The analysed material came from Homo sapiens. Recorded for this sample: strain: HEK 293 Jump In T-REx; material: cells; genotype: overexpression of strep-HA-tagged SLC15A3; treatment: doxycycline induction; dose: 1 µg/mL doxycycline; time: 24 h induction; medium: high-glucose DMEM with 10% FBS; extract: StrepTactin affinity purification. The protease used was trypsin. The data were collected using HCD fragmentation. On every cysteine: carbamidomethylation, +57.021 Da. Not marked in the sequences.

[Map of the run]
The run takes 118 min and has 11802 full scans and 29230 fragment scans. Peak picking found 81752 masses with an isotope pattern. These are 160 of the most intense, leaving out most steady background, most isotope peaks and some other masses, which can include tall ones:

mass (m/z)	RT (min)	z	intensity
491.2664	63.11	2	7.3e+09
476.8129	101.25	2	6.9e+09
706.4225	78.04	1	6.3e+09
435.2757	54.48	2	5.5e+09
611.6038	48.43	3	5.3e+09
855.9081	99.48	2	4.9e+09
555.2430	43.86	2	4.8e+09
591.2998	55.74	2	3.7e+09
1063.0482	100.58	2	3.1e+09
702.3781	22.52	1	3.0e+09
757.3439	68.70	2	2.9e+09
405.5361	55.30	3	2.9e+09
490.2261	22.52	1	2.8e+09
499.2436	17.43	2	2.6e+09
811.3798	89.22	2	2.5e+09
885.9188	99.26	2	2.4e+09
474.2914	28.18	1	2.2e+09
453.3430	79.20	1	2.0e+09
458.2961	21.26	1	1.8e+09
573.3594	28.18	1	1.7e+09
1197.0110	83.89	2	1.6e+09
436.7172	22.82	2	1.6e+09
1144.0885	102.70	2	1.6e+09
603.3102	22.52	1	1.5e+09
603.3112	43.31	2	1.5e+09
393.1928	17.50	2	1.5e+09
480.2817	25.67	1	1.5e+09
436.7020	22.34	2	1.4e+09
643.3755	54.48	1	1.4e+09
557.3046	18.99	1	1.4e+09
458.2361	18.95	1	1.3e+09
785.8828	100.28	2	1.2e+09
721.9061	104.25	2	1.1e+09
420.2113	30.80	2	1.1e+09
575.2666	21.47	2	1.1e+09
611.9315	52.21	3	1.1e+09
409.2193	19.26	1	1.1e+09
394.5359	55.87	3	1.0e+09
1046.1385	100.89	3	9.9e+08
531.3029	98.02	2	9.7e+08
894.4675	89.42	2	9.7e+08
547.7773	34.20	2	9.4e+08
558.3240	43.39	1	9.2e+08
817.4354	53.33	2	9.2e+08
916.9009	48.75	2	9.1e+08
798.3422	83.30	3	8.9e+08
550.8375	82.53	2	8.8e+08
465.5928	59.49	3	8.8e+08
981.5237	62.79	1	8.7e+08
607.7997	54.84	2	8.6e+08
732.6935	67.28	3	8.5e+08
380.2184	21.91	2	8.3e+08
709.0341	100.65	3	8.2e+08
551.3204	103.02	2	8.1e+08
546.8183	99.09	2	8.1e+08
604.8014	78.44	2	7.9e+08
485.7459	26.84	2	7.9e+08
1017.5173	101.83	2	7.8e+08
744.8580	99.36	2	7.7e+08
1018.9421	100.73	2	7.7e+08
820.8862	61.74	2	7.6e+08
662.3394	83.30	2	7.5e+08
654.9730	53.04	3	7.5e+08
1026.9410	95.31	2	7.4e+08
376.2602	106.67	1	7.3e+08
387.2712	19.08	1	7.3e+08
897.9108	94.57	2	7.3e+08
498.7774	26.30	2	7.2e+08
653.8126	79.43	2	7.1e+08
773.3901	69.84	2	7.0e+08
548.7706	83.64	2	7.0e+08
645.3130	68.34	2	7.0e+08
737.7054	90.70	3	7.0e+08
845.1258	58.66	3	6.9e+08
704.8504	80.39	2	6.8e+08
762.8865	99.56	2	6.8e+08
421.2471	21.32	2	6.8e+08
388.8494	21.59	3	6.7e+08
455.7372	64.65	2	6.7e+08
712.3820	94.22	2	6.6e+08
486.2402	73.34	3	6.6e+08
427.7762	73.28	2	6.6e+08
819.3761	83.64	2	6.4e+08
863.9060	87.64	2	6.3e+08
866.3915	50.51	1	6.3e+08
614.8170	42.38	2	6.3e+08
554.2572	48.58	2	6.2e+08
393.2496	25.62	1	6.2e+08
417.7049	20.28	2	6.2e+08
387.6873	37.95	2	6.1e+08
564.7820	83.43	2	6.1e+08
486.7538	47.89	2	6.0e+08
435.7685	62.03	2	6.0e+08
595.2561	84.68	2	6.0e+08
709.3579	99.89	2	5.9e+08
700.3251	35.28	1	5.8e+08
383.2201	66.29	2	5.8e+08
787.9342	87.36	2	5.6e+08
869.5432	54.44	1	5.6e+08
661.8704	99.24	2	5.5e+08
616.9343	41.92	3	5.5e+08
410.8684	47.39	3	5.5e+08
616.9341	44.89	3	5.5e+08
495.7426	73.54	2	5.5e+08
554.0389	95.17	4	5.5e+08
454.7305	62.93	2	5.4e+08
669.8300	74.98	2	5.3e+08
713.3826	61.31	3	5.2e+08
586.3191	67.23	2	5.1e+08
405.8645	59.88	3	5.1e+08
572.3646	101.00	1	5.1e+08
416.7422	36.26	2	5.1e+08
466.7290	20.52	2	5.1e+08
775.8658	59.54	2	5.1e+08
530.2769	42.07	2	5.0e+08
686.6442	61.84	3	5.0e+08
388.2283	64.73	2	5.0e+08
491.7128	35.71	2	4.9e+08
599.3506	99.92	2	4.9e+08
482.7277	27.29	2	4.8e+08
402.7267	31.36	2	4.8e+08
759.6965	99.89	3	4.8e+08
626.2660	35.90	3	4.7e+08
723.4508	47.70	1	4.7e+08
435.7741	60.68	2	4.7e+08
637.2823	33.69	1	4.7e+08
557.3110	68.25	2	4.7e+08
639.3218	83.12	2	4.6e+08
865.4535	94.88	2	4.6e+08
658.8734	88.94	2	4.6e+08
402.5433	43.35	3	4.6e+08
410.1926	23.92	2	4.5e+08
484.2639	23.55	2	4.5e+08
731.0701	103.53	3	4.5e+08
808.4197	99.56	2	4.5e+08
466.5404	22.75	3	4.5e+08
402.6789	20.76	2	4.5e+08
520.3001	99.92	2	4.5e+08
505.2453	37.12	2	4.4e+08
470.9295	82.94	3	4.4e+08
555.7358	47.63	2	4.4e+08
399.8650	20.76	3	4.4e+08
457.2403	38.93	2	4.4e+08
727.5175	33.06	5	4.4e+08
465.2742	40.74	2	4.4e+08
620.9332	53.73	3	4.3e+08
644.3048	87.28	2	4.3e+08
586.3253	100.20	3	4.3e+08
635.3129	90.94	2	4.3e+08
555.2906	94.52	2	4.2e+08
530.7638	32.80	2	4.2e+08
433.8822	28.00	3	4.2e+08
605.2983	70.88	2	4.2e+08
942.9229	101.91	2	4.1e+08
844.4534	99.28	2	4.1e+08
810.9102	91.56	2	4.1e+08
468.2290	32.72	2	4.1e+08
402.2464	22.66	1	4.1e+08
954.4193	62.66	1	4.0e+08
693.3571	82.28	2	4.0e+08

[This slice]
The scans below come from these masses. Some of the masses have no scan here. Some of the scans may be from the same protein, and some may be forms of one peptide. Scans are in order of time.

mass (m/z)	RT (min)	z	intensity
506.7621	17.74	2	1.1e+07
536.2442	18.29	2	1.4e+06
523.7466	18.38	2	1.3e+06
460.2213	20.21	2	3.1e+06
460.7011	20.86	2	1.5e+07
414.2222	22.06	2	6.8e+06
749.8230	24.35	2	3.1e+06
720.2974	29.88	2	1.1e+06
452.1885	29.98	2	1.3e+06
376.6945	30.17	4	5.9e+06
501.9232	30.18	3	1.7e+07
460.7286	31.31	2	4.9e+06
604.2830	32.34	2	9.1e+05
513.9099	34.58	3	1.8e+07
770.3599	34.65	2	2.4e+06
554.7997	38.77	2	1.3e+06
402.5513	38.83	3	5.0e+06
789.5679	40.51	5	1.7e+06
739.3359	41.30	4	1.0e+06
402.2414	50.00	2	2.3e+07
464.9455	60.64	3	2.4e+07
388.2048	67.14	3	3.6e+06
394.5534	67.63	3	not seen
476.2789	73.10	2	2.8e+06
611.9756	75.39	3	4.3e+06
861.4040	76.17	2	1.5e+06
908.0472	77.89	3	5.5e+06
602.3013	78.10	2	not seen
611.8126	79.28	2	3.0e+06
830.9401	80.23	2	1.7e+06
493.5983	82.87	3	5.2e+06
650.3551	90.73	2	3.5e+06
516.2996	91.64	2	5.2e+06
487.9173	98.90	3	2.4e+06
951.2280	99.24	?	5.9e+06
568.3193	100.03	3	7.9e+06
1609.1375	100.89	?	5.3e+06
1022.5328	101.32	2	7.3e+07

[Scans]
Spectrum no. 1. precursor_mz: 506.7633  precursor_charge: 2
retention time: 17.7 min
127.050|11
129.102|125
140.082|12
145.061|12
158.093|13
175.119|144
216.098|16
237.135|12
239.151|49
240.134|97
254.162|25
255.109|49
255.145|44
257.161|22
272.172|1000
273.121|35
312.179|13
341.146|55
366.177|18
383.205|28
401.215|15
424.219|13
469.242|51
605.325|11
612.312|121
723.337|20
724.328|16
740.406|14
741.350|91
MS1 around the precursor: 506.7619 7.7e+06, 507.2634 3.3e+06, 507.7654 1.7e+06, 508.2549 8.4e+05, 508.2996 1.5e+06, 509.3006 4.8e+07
Top candidate: GSQKPQDPR [99%]
From: E3 ubiquitin-protein ligase RNF5 (RNF5, Q99942)
Peak identities: 272.17 [y2]; 175.12 [y1]; 612.31 [y5]; 741.35 [b7]; 341.15 [internal PQD]; 469.24 [y8-H2O++]; 255.11 [b3-H2O]; 255.15 [y2-NH3]; 273.12 [b3]; 383.21 [b4-H2O]; 254.16 [y2-H2O]; 257.16 [internal QK]; 723.34 [b7-H2O]; 216.10 [internal SQ]; 724.33 [b7-NH3]; 401.22 [b4]; 740.41 [y6]; 158.09 [y1-NH3]; 145.06 [b2]; 127.05 [b2-H2O]

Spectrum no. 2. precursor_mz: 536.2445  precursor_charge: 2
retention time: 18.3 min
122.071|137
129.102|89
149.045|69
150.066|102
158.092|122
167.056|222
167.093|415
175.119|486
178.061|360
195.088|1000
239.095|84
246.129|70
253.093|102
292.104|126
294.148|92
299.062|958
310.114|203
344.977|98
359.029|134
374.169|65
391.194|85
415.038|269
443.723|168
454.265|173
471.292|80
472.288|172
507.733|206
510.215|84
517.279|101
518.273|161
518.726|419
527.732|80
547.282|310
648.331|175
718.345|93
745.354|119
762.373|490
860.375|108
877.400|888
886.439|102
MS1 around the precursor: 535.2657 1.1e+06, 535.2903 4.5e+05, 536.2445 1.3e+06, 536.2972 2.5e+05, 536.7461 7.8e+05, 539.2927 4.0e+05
Top candidate: GHDNTGVTDR [99%]
From: Peroxisomal ATPase PEX1 (PEX1, O43933)
Peak identities: 195.09 [b2]; 877.40 [y8]; 762.37 [y7]; 175.12 [y1]; 167.09 [a2]; 547.28 [y5]; 507.73 [y9++]; 310.11 [b3]; 648.33 [y6]; 292.10 [b3-H2O]; 158.09 [y1-NH3]; 745.35 [y7-NH3]; 860.38 [y8-NH3]; 253.09 [internal HD]; 391.19 [y3]; 527.73 [precursor-NH3++]; 374.17 [y3-NH3]

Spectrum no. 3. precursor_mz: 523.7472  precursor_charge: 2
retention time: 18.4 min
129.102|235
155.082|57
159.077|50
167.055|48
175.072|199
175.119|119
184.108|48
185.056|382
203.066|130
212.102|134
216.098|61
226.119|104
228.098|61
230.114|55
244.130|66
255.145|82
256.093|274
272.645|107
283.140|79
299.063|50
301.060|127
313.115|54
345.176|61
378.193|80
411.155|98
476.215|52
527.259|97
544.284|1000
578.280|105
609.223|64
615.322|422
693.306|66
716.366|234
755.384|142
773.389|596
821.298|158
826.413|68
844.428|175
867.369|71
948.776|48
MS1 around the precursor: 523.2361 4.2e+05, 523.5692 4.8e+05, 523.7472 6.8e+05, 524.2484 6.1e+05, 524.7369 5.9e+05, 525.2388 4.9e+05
Top candidate: DSAGTAPNGTR [99%]
From: DnaJ homolog subfamily C member 14 (DNAJC14, Q6Y2X3)
Peak identities: 544.28 [y5]; 773.39 [y8]; 615.32 [y6]; 185.06 [b2-H2O]; 256.09 [b3-H2O]; 716.37 [y7]; 175.07 [a2]; 844.43 [y9]; 755.38 [y8-H2O]; 212.10 [internal PN]; 203.07 [b2]; 175.12 [y1]; 272.65 [y5++]; 527.26 [y5-NH3]; 378.19 [y8-H2O++]; 283.14 [internal APN]; 826.41 [y9-H2O]; 216.10 [internal SAG]; 230.11 [internal AGT]; 313.12 [b4-H2O]; 159.08 [internal SA]; 184.11 [internal PN-CO]

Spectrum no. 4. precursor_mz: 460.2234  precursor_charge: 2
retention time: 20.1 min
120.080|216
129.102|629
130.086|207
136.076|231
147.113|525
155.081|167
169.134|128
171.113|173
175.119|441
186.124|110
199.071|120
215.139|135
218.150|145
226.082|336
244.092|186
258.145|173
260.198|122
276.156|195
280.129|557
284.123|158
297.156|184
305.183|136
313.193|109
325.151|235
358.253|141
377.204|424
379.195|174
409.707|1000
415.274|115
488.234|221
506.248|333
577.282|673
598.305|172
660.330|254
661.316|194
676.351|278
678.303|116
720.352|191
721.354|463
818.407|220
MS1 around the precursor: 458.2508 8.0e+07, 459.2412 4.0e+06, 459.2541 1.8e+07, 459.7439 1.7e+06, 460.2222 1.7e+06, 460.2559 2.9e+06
Top candidate: ENVAETEK [99%]
From: Protein MGARP (MGARP, Q8TDB4)
Peak identities: 577.28 [y5]; 129.10 [y1-H2O]; 147.11 [y1]; 377.20 [y3]; 226.08 [b2-H2O]; 506.25 [y4]; 676.35 [y6]; 325.15 [b3-H2O]; 488.23 [y4-H2O]; 130.09 [y1-NH3]; 276.16 [y2]; 244.09 [b2]; 258.15 [y2-H2O]

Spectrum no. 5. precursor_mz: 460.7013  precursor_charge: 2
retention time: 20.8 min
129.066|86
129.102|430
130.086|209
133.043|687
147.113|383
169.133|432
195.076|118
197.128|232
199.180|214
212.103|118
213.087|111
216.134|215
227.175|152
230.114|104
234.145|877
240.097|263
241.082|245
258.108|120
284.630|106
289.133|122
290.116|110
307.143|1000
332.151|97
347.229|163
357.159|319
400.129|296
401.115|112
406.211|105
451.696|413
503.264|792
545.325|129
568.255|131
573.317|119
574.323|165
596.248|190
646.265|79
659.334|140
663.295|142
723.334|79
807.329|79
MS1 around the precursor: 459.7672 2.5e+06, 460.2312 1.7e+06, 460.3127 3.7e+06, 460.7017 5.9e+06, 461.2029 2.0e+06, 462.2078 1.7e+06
Top candidate: QECPVCK [99%]
From: E3 ubiquitin-protein ligase RNF5 (RNF5, Q99942)
Peak identities: 307.14 [y2]; 503.26 [y4]; 133.04 [imm(C(cam))]; 169.13 [internal PV-CO]; 129.10 [y1-H2O]; 451.70 [precursor-H2O++]; 147.11 [y1]; 357.16 [internal CPV]; 400.13 [b3-H2O]; 240.10 [b2-H2O]; 241.08 [b2-NH3]; 197.13 [internal PV]; 130.09 [y1-NH3]; 596.25 [b5-H2O]; 663.30 [y5]; 289.13 [y2-H2O]; 258.11 [b2]; 401.12 [b3-NH3]; 290.12 [y2-NH3]; 406.21 [y3]; 230.11 [a2]; 332.15 [y5++]; 646.27 [y5-NH3]

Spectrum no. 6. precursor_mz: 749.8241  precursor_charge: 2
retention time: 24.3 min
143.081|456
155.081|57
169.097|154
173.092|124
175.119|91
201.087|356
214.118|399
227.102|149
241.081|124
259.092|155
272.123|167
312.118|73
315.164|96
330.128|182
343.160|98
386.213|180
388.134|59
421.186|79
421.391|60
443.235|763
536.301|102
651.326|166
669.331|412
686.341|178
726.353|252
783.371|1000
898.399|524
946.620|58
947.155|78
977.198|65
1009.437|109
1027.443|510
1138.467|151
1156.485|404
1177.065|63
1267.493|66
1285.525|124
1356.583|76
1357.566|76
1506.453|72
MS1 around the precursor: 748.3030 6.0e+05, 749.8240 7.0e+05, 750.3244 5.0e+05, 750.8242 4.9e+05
Top candidate: AAAEEEDGGPEGPNR [99%]
From: E3 ubiquitin-protein ligase RNF5 (RNF5, Q99942)
Peak identities: 783.37 [y8]; 443.24 [y4]; 898.40 [y9]; 1027.44 [y10]; 143.08 [b2]; 669.33 [y6]; 1156.49 [y11]; 214.12 [b3]; 201.09 [internal AE]; 726.35 [y7]; 330.13 [internal AEE]; 386.21 [y3]; 272.12 [internal AAE]; 651.33 [y6-H2O]; 259.09 [internal EE]; 1138.47 [y11-H2O]; 227.10 [internal PE]; 173.09 [internal AE-CO]; 241.08 [internal EE-H2O]; 1285.53 [y12]; 1009.44 [y10-H2O]; 343.16 [b4]; 315.16 [a4]; 175.12 [y1]; 312.12 [internal AEE-H2O]; 388.13 [internal EEE]; 155.08 [internal GP]

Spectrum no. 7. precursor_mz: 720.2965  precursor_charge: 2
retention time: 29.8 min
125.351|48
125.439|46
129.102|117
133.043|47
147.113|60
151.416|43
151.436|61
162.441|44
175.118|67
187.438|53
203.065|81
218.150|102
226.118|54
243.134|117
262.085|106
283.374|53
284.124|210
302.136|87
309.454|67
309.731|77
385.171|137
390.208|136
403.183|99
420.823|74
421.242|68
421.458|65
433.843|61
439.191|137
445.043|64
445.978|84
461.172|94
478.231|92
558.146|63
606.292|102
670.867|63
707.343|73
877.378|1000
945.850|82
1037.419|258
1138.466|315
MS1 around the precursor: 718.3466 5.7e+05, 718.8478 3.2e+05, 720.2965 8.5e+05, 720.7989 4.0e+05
Top candidate: DSVTCPTCQ(deam)GTGR [95%]
From: Transmembrane protein 106B (TMEM106B, Q9NUM4)
Peak identities: 877.38 [y8]; 1138.47 [y10]; 1037.42 [y9]; 284.12 [b3-H2O]; 439.19 [y8++]; 385.17 [b4-H2O]; 390.21 [y4]; 262.09 [internal TC]; 403.18 [b4]; 302.14 [b3]; 203.07 [b2]; 175.12 [y1]; 133.04 [imm(C(cam))]

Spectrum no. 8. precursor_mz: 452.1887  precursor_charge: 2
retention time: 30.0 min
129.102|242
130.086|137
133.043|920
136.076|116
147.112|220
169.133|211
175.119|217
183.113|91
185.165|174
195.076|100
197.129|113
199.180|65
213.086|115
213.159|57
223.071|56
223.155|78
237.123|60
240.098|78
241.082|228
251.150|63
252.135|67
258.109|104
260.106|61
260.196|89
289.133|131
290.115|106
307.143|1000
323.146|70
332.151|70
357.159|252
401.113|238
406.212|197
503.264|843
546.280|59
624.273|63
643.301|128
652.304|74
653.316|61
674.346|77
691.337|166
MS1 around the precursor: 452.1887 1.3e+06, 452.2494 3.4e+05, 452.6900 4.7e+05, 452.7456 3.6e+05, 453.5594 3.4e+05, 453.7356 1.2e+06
Relative to scan 5, the neutral mass is about 17.03 Da lighter. Recurring here: that scan's y1, y2, y3, y4 and y5++. Shifted by that mass: scan 5's b2 to 241.08.
Top candidate: (pyro)-QECPVCK [99%]
From: E3 ubiquitin-protein ligase RNF5 (RNF5, Q99942)
Peak identities: 307.14 [y2]; 133.04 [imm(C(cam))]; 503.26 [y4]; 357.16 [internal CPV]; 129.10 [y1-H2O]; 401.11 [b3]; 241.08 [b2]; 147.11 [y1]; 169.13 [internal PV-CO]; 406.21 [y3]; 130.09 [y1-NH3]; 289.13 [y2-H2O]; 213.09 [a2]; 197.13 [internal PV]; 290.12 [y2-NH3]; 332.15 [y5++]; 252.14 [y4++]; 260.11 [internal VC]; 223.07 [b2-H2O]

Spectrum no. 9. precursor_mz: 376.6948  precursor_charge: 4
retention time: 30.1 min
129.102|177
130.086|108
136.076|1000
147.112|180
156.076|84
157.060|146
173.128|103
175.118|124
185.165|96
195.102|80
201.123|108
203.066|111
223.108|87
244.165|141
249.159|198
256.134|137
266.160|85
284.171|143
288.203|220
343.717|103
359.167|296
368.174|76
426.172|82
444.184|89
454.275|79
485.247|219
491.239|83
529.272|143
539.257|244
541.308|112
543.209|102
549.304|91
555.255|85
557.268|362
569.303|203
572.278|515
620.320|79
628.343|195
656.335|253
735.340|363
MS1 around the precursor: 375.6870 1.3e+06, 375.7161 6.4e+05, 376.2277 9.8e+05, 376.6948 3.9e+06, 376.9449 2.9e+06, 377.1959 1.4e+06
Top candidate: SDRPTVIYSSNHK [99%]
From: DNA damage-binding protein 1 (DDB1, Q16531)
Peak identities: 136.08 [imm(Y)]; 572.28 [y5]; 735.34 [y6]; 557.27 [b5]; 359.17 [b3]; 656.34 [b6]; 539.26 [b5-H2O]; 485.25 [y4]; 628.34 [a6]; 147.11 [y1]; 129.10 [y1-H2O]; 529.27 [a5]; 284.17 [y2]; 203.07 [b2]; 201.12 [internal TV]; 130.09 [y1-NH3]; 173.13 [internal TV-CO]; 555.26 [y5-NH3]; 266.16 [y2-H2O]; 426.17 [internal SSNH]; 454.28 [internal RPTV]; 368.17 [y6++]

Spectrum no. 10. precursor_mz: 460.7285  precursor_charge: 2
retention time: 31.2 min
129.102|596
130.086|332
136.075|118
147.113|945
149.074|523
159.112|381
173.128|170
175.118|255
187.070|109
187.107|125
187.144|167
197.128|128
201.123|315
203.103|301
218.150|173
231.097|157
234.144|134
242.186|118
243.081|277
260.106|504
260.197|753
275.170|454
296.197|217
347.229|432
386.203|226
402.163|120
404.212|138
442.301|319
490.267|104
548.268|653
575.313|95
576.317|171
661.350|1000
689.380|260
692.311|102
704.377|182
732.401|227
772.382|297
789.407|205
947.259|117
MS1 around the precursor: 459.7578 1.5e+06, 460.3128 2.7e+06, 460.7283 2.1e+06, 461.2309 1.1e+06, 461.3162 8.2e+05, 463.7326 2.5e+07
Top candidate: MQLSGEGAK [99%]
From: Mitochondrial 2-oxoglutarate/malate carrier protein (SLC25A11, Q02978)
Peak identities: 661.35 [y7]; 147.11 [y1]; 548.27 [y6]; 129.10 [y1-H2O]; 260.11 [b2]; 275.17 [y3]; 130.09 [y1-NH3]; 201.12 [y2-NH3]; 772.38 [y8-NH3]; 243.08 [b2-NH3]; 386.20 [y4-H2O]; 789.41 [y8]; 218.15 [y2]; 404.21 [y4]; 187.07 [internal GE]

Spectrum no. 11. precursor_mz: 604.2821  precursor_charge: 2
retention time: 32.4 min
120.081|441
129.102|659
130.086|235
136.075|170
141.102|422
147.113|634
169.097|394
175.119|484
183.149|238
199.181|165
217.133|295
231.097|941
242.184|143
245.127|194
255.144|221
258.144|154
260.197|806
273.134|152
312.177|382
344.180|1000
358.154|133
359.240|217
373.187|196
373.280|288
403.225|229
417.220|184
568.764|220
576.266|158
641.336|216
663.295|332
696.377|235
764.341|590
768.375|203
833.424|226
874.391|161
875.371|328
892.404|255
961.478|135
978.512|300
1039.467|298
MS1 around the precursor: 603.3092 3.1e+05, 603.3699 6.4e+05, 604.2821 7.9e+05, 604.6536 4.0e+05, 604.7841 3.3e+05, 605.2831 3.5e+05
Top candidate: APFQTSGENEK [99%]
From: Protein phosphatase 1 regulatory subunit 15B (PPP1R15B, Q5SWA1)
Peak identities: 129.10 [y1-H2O]; 147.11 [y1]; 764.34 [y7]; 120.08 [imm(F)]; 141.10 [a2]; 169.10 [b2]; 663.30 [y6]; 875.37 [y8-NH3]; 1039.47 [y9]; 892.40 [y8]; 130.09 [y1-NH3]; 568.76 [y10++]; 373.19 [internal PFQ]; 874.39 [y8-H2O]; 576.27 [y5]; 258.14 [y2-H2O]

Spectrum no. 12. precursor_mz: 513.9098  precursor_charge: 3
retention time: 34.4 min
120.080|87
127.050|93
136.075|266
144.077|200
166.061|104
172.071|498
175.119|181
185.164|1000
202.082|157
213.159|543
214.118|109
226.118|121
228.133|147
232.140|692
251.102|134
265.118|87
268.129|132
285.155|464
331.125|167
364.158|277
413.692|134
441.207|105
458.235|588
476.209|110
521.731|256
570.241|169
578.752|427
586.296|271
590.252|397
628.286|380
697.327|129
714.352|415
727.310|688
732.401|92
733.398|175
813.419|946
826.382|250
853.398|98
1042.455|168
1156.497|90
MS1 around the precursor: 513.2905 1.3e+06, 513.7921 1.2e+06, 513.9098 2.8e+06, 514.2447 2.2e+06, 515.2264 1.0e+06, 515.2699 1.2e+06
Top candidate: NGLVNSEVHNEDGR [99%]
From: Transmembrane protein 106B (TMEM106B, Q9NUM4)
Peak identities: 232.14 [y2]; 727.31 [y6]; 172.07 [b2]; 285.16 [b3]; 578.75 [y10++]; 590.25 [y5]; 628.29 [y11++]; 364.16 [y6++]; 521.73 [y9++]; 826.38 [y7]; 144.08 [a2]; 175.12 [y1]; 570.24 [y10-NH3++]; 1042.46 [y9]; 331.13 [internal NSE]; 202.08 [internal NS]; 413.69 [y7++]; 268.13 [b3-NH3]; 476.21 [y4]; 214.12 [internal VN]; 1156.50 [y10]
Likely interfering peptide: VIVQQPGER (2+), giving 213.16 [b2]; 458.24 [y4]; 586.30 [y5]; 714.35 [y6]; 813.42 [y7]

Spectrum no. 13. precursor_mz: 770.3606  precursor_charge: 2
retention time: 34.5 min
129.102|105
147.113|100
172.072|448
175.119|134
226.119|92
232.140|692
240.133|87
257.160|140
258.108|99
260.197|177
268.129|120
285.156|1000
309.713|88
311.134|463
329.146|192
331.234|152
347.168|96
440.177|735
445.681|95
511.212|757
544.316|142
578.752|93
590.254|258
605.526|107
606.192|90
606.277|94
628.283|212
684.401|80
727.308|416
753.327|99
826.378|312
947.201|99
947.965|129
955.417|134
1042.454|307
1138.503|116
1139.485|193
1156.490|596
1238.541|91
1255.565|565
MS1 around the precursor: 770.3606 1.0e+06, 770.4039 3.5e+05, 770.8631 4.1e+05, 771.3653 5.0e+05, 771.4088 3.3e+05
Same neutral mass as scan 12, in a different charge state and at about the same time. The peaks in common include that scan's y2, y5, y6, y7, y9, y10, y10++ and y11++.
Top candidate: NGLVNSEVHNEDGR [99%]
From: Transmembrane protein 106B (TMEM106B, Q9NUM4)
Peak identities: 285.16 [b3]; 232.14 [y2]; 1156.49 [y10]; 1255.57 [y11]; 172.07 [b2]; 727.31 [y6]; 826.38 [y7]; 1042.45 [y9]; 590.25 [y5]; 628.28 [y11++]; 257.16 [a3]; 175.12 [y1]; 955.42 [y8]; 268.13 [b3-NH3]; 347.17 [y3]; 578.75 [y10++]; 1238.54 [y11-NH3]

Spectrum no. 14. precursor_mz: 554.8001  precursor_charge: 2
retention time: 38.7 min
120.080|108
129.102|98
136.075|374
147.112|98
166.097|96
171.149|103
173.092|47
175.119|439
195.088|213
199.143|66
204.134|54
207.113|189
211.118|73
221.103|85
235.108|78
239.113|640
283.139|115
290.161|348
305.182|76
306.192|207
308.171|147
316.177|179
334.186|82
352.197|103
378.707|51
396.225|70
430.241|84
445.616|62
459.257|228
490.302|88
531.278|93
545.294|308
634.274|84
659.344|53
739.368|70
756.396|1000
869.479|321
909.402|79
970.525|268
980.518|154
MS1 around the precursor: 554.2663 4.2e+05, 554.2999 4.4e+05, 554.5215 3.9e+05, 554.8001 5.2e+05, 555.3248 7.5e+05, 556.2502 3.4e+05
Top candidate: HTEHKTNLK selected as M+1 [45%]
From: Protein MGARP (MGARP, Q8TDB4), if the peptide is right
Peak identities: 239.11 [b2]; 869.48 [y7]; 545.29 [precursor-H2O++]; 970.53 [y8]; 129.10 [y1-H2O]; 147.11 [y1]; 221.10 [b2-H2O]; 211.12 [a2]

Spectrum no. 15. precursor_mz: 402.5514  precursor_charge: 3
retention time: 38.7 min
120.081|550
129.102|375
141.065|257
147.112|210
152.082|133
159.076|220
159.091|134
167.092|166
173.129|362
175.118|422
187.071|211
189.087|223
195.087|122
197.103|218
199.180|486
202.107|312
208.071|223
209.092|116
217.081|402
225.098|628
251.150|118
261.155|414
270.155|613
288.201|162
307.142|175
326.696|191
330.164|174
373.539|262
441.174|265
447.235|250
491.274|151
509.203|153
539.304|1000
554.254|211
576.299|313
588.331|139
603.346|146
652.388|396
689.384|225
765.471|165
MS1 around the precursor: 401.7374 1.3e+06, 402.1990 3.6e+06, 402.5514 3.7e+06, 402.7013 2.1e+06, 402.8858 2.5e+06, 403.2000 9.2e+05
Top candidate: SHSELIHNLR [99%]
From: Protein-L-isoaspartate(D-aspartate) O-methyltransferase (PCMT1, P22061)
Peak identities: 539.30 [y4]; 225.10 [b2]; 270.16 [y4++]; 175.12 [y1]; 652.39 [y5]; 441.17 [b4]; 373.54 [y9+++]; 197.10 [a2]; 554.25 [b5]; 326.70 [y5++]; 330.16 [internal SEL]; 765.47 [y6]; 288.20 [y2]; 491.27 [y8++]

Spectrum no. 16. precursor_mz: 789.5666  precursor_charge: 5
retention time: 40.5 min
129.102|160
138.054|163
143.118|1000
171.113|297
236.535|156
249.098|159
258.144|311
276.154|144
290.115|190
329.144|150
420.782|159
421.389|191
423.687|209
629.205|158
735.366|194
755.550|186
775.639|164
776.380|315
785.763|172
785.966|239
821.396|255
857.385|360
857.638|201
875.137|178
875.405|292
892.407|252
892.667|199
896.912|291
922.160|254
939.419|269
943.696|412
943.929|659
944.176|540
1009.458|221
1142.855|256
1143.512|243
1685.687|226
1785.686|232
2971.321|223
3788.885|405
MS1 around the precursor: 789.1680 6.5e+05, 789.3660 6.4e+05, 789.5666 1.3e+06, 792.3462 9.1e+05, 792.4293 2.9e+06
Top candidate: GLSTSASEEANKNPHANEFTSQGDRPPGNTAENKEEK selected as M+2 [15%] or GLSTSASEEANKNPHAN(deam)EFTSQGDRPPGNTAENKEEK selected as M+1 [15%] or GLSTSASEEAN(deam)KNPHANEFTSQGDRPPGNTAENKEEK selected as M+1 [15%] or GLSTSASEEANKN(deam)PHANEFTSQGDRPPGNTAENKEEK selected as M+1 [15%]
From: Pecanex-like protein 1 (PCNX1, Q96RV3), if the peptide is right
Peak identities (best match): 143.12 [a2]; 776.38 [y6]; 258.14 [b3]; 171.11 [b2]; 821.40 [y15++]; 785.97 [precursor-NH3^5 iso1]; 735.37 [y13++]; 785.76 [precursor-NH3^5]; 129.10 [y1-H2O]; 276.15 [y2]

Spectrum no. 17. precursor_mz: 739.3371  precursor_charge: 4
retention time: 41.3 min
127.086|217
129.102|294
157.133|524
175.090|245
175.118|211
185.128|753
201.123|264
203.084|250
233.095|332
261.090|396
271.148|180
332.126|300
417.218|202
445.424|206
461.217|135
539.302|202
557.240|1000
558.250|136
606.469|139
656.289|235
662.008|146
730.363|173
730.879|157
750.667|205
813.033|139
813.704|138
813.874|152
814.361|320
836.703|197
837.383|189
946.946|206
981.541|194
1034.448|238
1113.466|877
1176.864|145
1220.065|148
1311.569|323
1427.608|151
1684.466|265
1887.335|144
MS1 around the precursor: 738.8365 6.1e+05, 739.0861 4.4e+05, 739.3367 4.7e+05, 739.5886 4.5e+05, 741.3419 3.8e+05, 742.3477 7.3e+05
Top candidate: IAMEASTNSGVHEAKDPTPSDEMHNQR selected as M+2 [90%]
From: Pecanex-like protein 1 (PCNX1, Q96RV3)
Peak identities: 557.24 [y9++]; 1113.47 [y9]; 185.13 [b2]; 157.13 [a2]; 261.09 [internal ME]; 233.10 [internal ME-CO]; 1311.57 [y11]; 814.36 [y6]; 332.13 [internal AME]; 203.08 [internal AM]; 175.09 [internal AM-CO]; 656.29 [y11++]; 175.12 [y1]; 417.22 [y3]; 836.70 [y23+++]; 813.03 [y22+++]

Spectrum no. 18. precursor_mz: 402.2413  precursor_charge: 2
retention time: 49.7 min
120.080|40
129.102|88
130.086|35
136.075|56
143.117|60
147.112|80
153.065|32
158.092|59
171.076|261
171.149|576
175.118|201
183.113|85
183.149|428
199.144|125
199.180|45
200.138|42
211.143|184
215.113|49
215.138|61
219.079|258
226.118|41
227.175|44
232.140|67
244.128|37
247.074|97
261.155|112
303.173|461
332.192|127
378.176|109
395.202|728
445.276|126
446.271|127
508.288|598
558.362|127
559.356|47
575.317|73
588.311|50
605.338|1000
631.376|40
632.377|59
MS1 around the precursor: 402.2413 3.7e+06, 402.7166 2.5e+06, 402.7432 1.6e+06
Top candidate: VVPLYGR [99%]
From: E3 ubiquitin-protein ligase RNF5 (RNF5, Q99942)
Peak identities: 605.34 [y5]; 395.20 [y3]; 508.29 [y4]; 171.15 [a2]; 303.17 [y5++]; 183.15 [internal PL-CO]; 175.12 [y1]; 211.14 [internal PL]; 199.14 [b2]; 378.18 [y3-NH3]; 232.14 [y2]; 158.09 [y1-NH3]; 136.08 [imm(Y)]; 588.31 [y5-NH3]; 215.11 [y2-NH3]

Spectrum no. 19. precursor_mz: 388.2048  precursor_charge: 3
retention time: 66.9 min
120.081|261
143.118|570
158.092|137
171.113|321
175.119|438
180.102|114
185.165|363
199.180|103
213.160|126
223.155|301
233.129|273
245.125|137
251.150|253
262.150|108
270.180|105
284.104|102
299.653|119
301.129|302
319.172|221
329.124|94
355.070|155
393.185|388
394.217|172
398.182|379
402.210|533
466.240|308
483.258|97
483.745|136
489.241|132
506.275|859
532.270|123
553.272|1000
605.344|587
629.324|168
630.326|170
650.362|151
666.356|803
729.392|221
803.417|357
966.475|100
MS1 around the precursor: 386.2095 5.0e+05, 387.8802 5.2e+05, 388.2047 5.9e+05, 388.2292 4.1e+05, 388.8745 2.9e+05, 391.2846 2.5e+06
Top candidate: VPYHISFGSR [99%]
From: DnaJ homolog subfamily C member 14 (DNAJC14, Q6Y2X3)
Peak identities: 553.27 [y5]; 666.36 [y6]; 402.21 [y7++]; 175.12 [y1]; 398.18 [internal PYH]; 803.42 [y7]; 466.24 [y4]; 301.13 [internal YH]; 223.16 [internal HI-CO]; 120.08 [imm(F)]; 251.15 [internal HI]; 319.17 [y3]; 158.09 [y1-NH3]; 245.13 [y2-NH3]; 483.75 [y8++]; 532.27 [y9++]; 262.15 [y2]; 966.48 [y8]

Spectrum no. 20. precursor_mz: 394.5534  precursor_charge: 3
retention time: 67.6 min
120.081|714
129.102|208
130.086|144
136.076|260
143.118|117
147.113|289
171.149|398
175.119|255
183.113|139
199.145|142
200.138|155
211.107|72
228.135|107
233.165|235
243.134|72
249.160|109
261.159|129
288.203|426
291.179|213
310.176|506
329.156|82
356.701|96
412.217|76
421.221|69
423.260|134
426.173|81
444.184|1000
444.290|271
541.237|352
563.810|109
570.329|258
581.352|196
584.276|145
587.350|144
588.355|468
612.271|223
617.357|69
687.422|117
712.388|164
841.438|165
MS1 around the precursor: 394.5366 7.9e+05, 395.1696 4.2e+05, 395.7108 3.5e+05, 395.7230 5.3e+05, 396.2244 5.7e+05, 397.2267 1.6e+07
Top candidate: LNIEMHAVVR [99%]
From: Peroxisomal ATPase PEX1 (PEX1, O43933)
Peak identities: 444.29 [y4]; 175.12 [y1]; 291.18 [y5++]; 581.35 [y5]; 841.44 [y7]; 712.39 [y6]; 200.14 [a2]; 584.28 [b5-NH3]; 228.14 [b2]; 356.70 [y6++]; 412.22 [y7-H2O++]; 211.11 [b2-NH3]; 421.22 [y7++]

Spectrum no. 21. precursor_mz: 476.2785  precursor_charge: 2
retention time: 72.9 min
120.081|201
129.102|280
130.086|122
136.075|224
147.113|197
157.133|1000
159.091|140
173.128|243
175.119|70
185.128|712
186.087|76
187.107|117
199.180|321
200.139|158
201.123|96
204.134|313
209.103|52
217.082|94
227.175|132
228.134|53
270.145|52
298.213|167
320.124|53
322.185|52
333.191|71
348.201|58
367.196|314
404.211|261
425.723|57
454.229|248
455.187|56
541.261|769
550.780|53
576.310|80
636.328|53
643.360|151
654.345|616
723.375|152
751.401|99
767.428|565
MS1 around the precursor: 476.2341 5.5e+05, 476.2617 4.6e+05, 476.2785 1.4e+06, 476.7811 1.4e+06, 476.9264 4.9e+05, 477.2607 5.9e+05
Top candidate: ALLLSSYGK [99%]
From: Protein ARV1 (ARV1, Q9H2C2)
Peak identities: 157.13 [a2]; 541.26 [y5]; 185.13 [b2]; 654.35 [y6]; 767.43 [y7]; 199.18 [internal LL-CO]; 367.20 [y3]; 204.13 [y2]; 129.10 [y1-H2O]; 454.23 [y4]; 173.13 [internal LS-CO]; 136.08 [imm(Y)]; 147.11 [y1]; 298.21 [b3]; 227.18 [internal LL]; 130.09 [y1-NH3]; 187.11 [y2-NH3]; 201.12 [internal LS]; 636.33 [y6-H2O]

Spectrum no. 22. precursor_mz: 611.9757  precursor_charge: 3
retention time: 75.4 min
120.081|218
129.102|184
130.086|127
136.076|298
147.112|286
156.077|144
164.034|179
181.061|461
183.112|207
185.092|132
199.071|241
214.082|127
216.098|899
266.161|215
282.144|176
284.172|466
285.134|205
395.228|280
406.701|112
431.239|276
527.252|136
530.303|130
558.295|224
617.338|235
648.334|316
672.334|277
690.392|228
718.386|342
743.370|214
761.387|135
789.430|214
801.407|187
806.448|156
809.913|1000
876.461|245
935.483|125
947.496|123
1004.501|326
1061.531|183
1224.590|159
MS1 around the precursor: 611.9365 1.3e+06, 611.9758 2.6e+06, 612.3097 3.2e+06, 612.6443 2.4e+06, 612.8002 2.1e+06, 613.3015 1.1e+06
Top candidate: SQPPSIYNASATSVFHK [99%]
From: Peroxisomal ATPase PEX1 (PEX1, O43933)
Peak identities: 809.91 [y15++]; 216.10 [b2]; 284.17 [y2]; 718.39 [y6]; 136.08 [imm(Y)]; 147.11 [y1]; 395.23 [internal PPSI]; 672.33 [internal PPSIYN]; 431.24 [y3]; 876.46 [y8]; 199.07 [b2-NH3]; 617.34 [y5]; 558.30 [internal PPSIY]; 120.08 [imm(F)]; 266.16 [y2-H2O]; 789.43 [y7]; 285.13 [internal FH]; 801.41 [y15-NH3++]; 129.10 [y1-H2O]; 1061.53 [y10]; 282.14 [internal PPS]; 1224.59 [y11]; 761.39 [y14++]; 185.09 [internal PS]; 530.30 [y4]; 130.09 [y1-NH3]; 947.50 [y9]

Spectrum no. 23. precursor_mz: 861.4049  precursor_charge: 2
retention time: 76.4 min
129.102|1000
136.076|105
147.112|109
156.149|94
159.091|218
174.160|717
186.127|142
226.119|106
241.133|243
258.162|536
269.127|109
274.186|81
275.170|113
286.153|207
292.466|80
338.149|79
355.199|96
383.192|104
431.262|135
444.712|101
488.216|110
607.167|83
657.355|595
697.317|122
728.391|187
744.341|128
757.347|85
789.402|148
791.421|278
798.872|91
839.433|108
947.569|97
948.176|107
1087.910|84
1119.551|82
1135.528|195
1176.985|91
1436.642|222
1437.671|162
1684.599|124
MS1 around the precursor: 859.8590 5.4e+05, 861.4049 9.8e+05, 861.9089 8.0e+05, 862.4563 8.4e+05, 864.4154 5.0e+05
Top candidate: WVSDVDEYAPEGVQK [99%]
From: Ras-related protein Rab-15 (RAB15, P59190)
Peak identities: 129.10 [y1-H2O]; 657.36 [y6]; 258.16 [a2]; 1436.64 [y13]; 159.09 [imm(W)]; 286.15 [b2]; 1135.53 [y10]; 728.39 [y7]; 431.26 [y4]; 275.17 [y2]; 488.22 [b4]; 147.11 [y1]; 136.08 [imm(Y)]; 383.19 [internal PEGV]

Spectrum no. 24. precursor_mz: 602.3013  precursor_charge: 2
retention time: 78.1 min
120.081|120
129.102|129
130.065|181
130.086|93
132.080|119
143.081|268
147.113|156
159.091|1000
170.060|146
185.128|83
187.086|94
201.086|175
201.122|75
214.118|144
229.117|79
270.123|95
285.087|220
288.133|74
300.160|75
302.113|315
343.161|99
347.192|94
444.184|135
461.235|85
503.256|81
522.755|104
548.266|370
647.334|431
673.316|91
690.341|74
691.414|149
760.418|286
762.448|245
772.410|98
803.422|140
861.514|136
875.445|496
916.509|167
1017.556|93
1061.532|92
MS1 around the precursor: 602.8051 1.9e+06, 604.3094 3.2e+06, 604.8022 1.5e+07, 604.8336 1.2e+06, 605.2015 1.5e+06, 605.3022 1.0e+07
Top candidate: AAWDIVSNAEK [99%]
From: DnaJ homolog subfamily C member 14 (DNAJC14, Q6Y2X3)
Peak identities: 159.09 [imm(W)]; 875.45 [y8]; 647.33 [y6]; 548.27 [y5]; 302.11 [internal WD]; 760.42 [y7]; 143.08 [b2]; 201.09 [internal AE]; 147.11 [y1]; 444.18 [b4]; 129.10 [y1-H2O]; 522.76 [y9-NH3++]; 347.19 [y3]; 130.09 [y1-NH3]; 1061.53 [y9]; 461.24 [y4]; 229.12 [internal DI]; 201.12 [internal DI-CO]

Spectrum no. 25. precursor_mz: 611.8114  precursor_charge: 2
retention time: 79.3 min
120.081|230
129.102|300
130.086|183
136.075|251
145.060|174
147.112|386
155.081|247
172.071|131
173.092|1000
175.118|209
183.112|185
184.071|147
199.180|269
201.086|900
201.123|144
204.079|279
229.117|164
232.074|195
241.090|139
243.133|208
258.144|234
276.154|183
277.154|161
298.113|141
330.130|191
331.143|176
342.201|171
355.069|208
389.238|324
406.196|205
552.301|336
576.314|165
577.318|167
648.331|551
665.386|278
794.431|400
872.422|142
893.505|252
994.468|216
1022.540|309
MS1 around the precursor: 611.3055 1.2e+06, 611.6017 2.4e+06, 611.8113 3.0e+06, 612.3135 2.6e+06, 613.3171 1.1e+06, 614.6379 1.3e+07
Top candidate: AEEVELYLEK [99%]
From: Transmembrane protein 87A (TMEM87A, Q8NBN3)
Peak identities: 173.09 [a2]; 201.09 [b2]; 794.43 [y6]; 147.11 [y1]; 552.30 [y4]; 389.24 [y3]; 1022.54 [y8]; 129.10 [y1-H2O]; 665.39 [y5]; 893.51 [y7]; 136.08 [imm(Y)]; 258.14 [y2-H2O]; 243.13 [internal EL]; 406.20 [internal ELY]; 330.13 [b3]; 130.09 [y1-NH3]; 276.15 [y2]; 342.20 [internal VEL]; 229.12 [internal EV]; 277.15 [internal LY]; 201.12 [internal EV-CO]

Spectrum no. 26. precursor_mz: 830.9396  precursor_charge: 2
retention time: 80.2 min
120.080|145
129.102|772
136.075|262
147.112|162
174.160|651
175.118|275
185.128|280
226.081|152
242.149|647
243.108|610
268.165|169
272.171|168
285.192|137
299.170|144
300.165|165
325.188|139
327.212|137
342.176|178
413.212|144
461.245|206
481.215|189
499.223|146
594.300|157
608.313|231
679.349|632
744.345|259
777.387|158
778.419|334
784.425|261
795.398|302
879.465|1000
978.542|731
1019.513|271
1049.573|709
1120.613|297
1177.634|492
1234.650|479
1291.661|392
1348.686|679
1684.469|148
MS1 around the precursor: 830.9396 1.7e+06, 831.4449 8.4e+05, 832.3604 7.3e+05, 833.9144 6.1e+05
Top candidate: LAGAGGGGAAVTVAFTNAR [99%]
From: Peroxisomal ATPase PEX1 (PEX1, O43933)
Peak identities: 879.47 [y8]; 978.54 [y9]; 1049.57 [y10]; 1348.69 [y15]; 242.15 [b3]; 679.35 [y6]; 243.11 [internal GAGG]; 1177.63 [y12]; 1234.65 [y13]; 1291.66 [y14]; 778.42 [y7]; 1120.61 [y11]; 185.13 [b2]; 175.12 [y1]; 608.31 [y5]; 461.25 [y4]; 594.30 [b9-H2O]; 120.08 [imm(F)]; 299.17 [internal GAAV]

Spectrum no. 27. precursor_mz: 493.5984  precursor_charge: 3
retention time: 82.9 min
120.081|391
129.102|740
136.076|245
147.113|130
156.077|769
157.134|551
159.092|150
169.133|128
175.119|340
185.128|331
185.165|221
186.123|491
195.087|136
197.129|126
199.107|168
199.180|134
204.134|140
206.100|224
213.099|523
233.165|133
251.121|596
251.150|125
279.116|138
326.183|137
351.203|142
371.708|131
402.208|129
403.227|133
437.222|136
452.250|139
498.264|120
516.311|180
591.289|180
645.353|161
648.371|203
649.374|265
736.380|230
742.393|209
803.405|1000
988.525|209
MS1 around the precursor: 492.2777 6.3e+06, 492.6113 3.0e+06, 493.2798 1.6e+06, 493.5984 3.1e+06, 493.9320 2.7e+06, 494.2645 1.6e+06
Top candidate: LAISQSHLMTALGH [99%]
From: Peroxisomal ATPase PEX1 (PEX1, O43933)
Peak identities: 156.08 [y1]; 157.13 [a2]; 213.10 [y2]; 185.13 [b2]; 742.39 [y7]; 591.29 [y11++]; 326.18 [y3]; 195.09 [y2-H2O]; 498.26 [y5]

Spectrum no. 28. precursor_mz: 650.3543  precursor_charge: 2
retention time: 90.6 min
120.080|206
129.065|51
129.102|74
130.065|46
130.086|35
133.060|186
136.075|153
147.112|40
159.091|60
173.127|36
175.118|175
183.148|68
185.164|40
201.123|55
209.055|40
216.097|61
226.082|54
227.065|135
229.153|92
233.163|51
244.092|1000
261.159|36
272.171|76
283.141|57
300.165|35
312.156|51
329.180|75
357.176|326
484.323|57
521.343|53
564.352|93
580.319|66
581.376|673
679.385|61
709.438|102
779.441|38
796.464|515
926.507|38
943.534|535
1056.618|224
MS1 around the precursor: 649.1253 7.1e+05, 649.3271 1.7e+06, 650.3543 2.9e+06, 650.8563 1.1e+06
Top candidate: DQLFSQPPVLR [99%]
From: Peroxisomal ATPase PEX1 (PEX1, O43933)
Peak identities: 244.09 [b2]; 581.38 [y5]; 943.53 [y8]; 796.46 [y7]; 357.18 [b3]; 1056.62 [y9]; 120.08 [imm(F)]; 175.12 [y1]; 227.07 [b2-NH3]; 709.44 [y6]; 564.35 [y5-NH3]; 329.18 [a3]; 216.10 [a2]; 484.32 [y4]; 226.08 [b2-H2O]; 233.16 [internal LF-CO]; 926.51 [y8-NH3]; 779.44 [y7-NH3]; 261.16 [internal LF]

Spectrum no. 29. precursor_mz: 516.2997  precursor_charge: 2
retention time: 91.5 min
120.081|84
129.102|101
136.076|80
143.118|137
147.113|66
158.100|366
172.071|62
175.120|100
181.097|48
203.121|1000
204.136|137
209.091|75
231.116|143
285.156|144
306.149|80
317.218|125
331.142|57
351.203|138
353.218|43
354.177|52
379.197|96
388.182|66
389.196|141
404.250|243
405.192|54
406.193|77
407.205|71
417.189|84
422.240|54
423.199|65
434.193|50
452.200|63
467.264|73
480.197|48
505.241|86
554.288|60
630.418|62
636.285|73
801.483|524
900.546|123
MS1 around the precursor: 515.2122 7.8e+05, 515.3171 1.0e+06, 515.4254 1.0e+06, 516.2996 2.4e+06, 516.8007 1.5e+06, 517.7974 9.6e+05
Top candidate: MVGNLLSLGK [99%]
From: F-box only protein 21 (FBXO21, O94952)
Peak identities: 203.12 [a2]; 801.48 [y8]; 404.25 [y4]; 285.16 [internal GNL]; 231.12 [b2]; 204.14 [y2]; 317.22 [y3]; 900.55 [y9]; 129.10 [y1-H2O]; 147.11 [y1]; 630.42 [y6]; 172.07 [internal GN]

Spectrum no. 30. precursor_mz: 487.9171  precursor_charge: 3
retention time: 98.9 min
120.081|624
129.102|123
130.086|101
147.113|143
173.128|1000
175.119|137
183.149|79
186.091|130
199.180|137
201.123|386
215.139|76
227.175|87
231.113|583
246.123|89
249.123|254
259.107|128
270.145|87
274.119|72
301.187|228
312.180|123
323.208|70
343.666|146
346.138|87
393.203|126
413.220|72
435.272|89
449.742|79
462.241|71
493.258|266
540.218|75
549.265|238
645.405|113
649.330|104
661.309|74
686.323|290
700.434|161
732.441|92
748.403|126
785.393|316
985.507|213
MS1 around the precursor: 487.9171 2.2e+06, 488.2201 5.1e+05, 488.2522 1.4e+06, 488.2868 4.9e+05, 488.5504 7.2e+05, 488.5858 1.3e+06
Top candidate: EFSLSIVHSWEK [99%]
From: Peroxisomal ATPase PEX1 (PEX1, O43933)
Peak identities: 173.13 [internal SL-CO]; 120.08 [imm(F)]; 201.12 [internal SL]; 785.39 [y6]; 686.32 [y5]; 493.26 [y8++]; 249.12 [a2]; 549.27 [y4]; 985.51 [y8]; 343.67 [y5++]; 147.11 [y1]; 259.11 [b2-H2O]; 393.20 [y6++]; 129.10 [y1-H2O]; 130.09 [y1-NH3]; 246.12 [internal SW-CO]; 346.14 [b3-H2O]; 449.74 [y7++]; 540.22 [internal HSWE]; 274.12 [internal SW]

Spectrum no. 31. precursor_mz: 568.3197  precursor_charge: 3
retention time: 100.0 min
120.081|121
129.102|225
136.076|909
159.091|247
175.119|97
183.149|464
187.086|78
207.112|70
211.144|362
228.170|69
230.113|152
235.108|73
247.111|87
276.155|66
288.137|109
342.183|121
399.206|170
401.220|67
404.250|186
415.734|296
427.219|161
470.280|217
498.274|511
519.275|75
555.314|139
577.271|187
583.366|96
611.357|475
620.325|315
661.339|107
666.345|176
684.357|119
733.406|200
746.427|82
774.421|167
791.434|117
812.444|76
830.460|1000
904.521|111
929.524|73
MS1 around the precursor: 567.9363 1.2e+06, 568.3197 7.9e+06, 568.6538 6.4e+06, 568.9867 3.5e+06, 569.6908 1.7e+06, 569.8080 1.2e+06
Top candidate: PLMGVIYVPLTDKEK [99%]
From: Protein-L-isoaspartate(D-aspartate) O-methyltransferase (PCMT1, P22061)
Peak identities: 830.46 [y7]; 136.08 [imm(Y)]; 498.27 [b5]; 611.36 [b6]; 183.15 [a2]; 211.14 [b2]; 620.33 [y5]; 415.73 [y7++]; 129.10 [y1-H2O]; 470.28 [a5]; 733.41 [y6]; 404.25 [y3]; 399.21 [b4]; 774.42 [b7]; 427.22 [internal PLTD]; 555.31 [internal PLTDK]; 342.18 [b3]; 684.36 [internal PLTDKE]; 288.14 [internal MGV]; 583.37 [a6]; 746.43 [a7]; 812.44 [y7-H2O]; 519.28 [y4]; 929.52 [y8]; 401.22 [internal LMGV]; 276.16 [y2]

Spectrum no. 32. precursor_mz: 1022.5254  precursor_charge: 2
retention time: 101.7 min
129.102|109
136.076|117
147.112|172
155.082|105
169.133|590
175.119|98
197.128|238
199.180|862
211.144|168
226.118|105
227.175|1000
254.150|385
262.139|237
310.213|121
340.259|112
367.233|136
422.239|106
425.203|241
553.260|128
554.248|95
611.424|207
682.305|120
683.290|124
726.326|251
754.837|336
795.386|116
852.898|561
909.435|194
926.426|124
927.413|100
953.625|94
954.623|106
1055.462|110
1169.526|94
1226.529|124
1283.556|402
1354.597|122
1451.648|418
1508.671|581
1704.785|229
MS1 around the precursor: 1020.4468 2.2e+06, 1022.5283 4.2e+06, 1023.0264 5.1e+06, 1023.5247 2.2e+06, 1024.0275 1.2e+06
Top candidate: LILPVGPAGGNQ(deam)MLEQYDK [90%] or LILPVGPAGGN(deam)QMLEQYDK [10%]
From: Protein-L-isoaspartate(D-aspartate) O-methyltransferase (PCMT1, P22061)
Peak identities (best match): 227.18 [b2]; 199.18 [a2]; 169.13 [internal PV-CO]; 1508.67 [y14]; 852.90 [y16++]; 1451.65 [y13]; 1283.56 [y11]; 254.15 [internal PVG]; 754.84 [y14++]; 726.33 [y13++]; 425.20 [y3]; 197.13 [internal PV]; 262.14 [y2]; 1704.79 [y16]; 909.44 [y17++]; 147.11 [y1]; 211.14 [internal LP]; 367.23 [internal LPVG]; 553.26 [y4]; 926.43 [y7]; 1226.53 [y10]; 1354.60 [y12]; 310.21 [internal LPV]; 682.31 [y5]; 136.08 [imm(Y)]; 795.39 [y6]; 340.26 [b3]; 1055.46 [y8]; 129.10 [y1-H2O]; 422.24 [internal PVGPA]; 155.08 [internal GP]; 226.12 [internal GPA]

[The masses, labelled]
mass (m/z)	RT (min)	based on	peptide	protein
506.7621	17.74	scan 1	GSQKPQDPR	RNF5
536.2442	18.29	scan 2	GHDNTGVTDR	PEX1
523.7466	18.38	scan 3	DSAGTAPNGTR	DNAJC14
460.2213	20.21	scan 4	ENVAETEK	MGARP
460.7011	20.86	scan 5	QECPVCK	RNF5
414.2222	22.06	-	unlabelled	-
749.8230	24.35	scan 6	AAAEEEDGGPEGPNR	RNF5
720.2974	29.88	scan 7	DSVTCPTCQ(deam)GTGR	TMEM106B
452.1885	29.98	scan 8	(pyro)-QECPVCK	RNF5
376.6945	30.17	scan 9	SDRPTVIYSSNHK	DDB1
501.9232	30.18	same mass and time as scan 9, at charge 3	SDRPTVIYSSNHK	DDB1
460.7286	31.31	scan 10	MQLSGEGAK	SLC25A11
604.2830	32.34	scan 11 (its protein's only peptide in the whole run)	APFQTSGENEK	PPP1R15B (rests on one peptide)
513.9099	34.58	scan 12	NGLVNSEVHNEDGR	TMEM106B
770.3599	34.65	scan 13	NGLVNSEVHNEDGR	TMEM106B
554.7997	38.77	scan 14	HTEHKTNLK selected as M+1 (only a guess)	MGARP, if the peptide is right
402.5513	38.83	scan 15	SHSELIHNLR	PCMT1
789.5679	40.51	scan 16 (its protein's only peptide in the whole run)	GLSTSASEEANKNPHANEFTSQGDRPPGNTAENKEEK selected as M+2 (only a guess)	PCNX1, if the peptide is right (rests on one peptide)
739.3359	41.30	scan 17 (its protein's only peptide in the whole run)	IAMEASTNSGVHEAKDPTPSDEMHNQR selected as M+2	PCNX1 (rests on one peptide)
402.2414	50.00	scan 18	VVPLYGR	RNF5
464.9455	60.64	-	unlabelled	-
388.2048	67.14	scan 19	VPYHISFGSR	DNAJC14
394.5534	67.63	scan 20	LNIEMHAVVR	PEX1
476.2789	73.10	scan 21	ALLLSSYGK	ARV1
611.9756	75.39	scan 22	SQPPSIYNASATSVFHK	PEX1
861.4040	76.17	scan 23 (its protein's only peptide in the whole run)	WVSDVDEYAPEGVQK	RAB15 (rests on one peptide)
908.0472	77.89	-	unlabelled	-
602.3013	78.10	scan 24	AAWDIVSNAEK	DNAJC14
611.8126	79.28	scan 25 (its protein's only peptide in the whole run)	AEEVELYLEK	TMEM87A (rests on one peptide)
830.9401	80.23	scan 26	LAGAGGGGAAVTVAFTNAR	PEX1
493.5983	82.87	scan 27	LAISQSHLMTALGH	PEX1
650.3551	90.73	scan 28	DQLFSQPPVLR	PEX1
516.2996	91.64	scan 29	MVGNLLSLGK	FBXO21
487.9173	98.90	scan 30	EFSLSIVHSWEK	PEX1
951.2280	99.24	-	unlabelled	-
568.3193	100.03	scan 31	PLMGVIYVPLTDKEK	PCMT1
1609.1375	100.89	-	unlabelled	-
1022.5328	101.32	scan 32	LILPVGPAGGNQ(deam)MLEQYDK (site uncertain)	PCMT1

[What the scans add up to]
- Scans 1, 5, 6, 8 and 18: 4 peptides of E3 ubiquitin-protein ligase RNF5 (RNF5, Q99942). These scans cover residues 2-16, 62-68 and 76-91 of its 180 residues.
- Scans 2, 20, 22, 26, 27, 28 and 30: 7 peptides of Peroxisomal ATPase PEX1 (PEX1, O43933). These scans cover residues 7-25, 292-308, 422-431, 498-509, 950-959, 1168-1178 and 1227-1240 of its 1283 residues.
- Scans 3, 19 and 24: 3 peptides of DnaJ homolog subfamily C member 14 (DNAJC14, Q6Y2X3). These scans cover residues 41-51, 489-499 and 615-624 of its 702 residues.
- Scans 7, 12 and 13: 2 peptides of Transmembrane protein 106B (TMEM106B, Q9NUM4). These scans cover residues 28-41 and 57-69 of its 274 residues.
- Scans 15, 31 and 32: 3 peptides of Protein-L-isoaspartate(D-aspartate) O-methyltransferase (PCMT1, P22061). These scans cover residues 9-18, 179-197 and 207-221 of its 227 residues.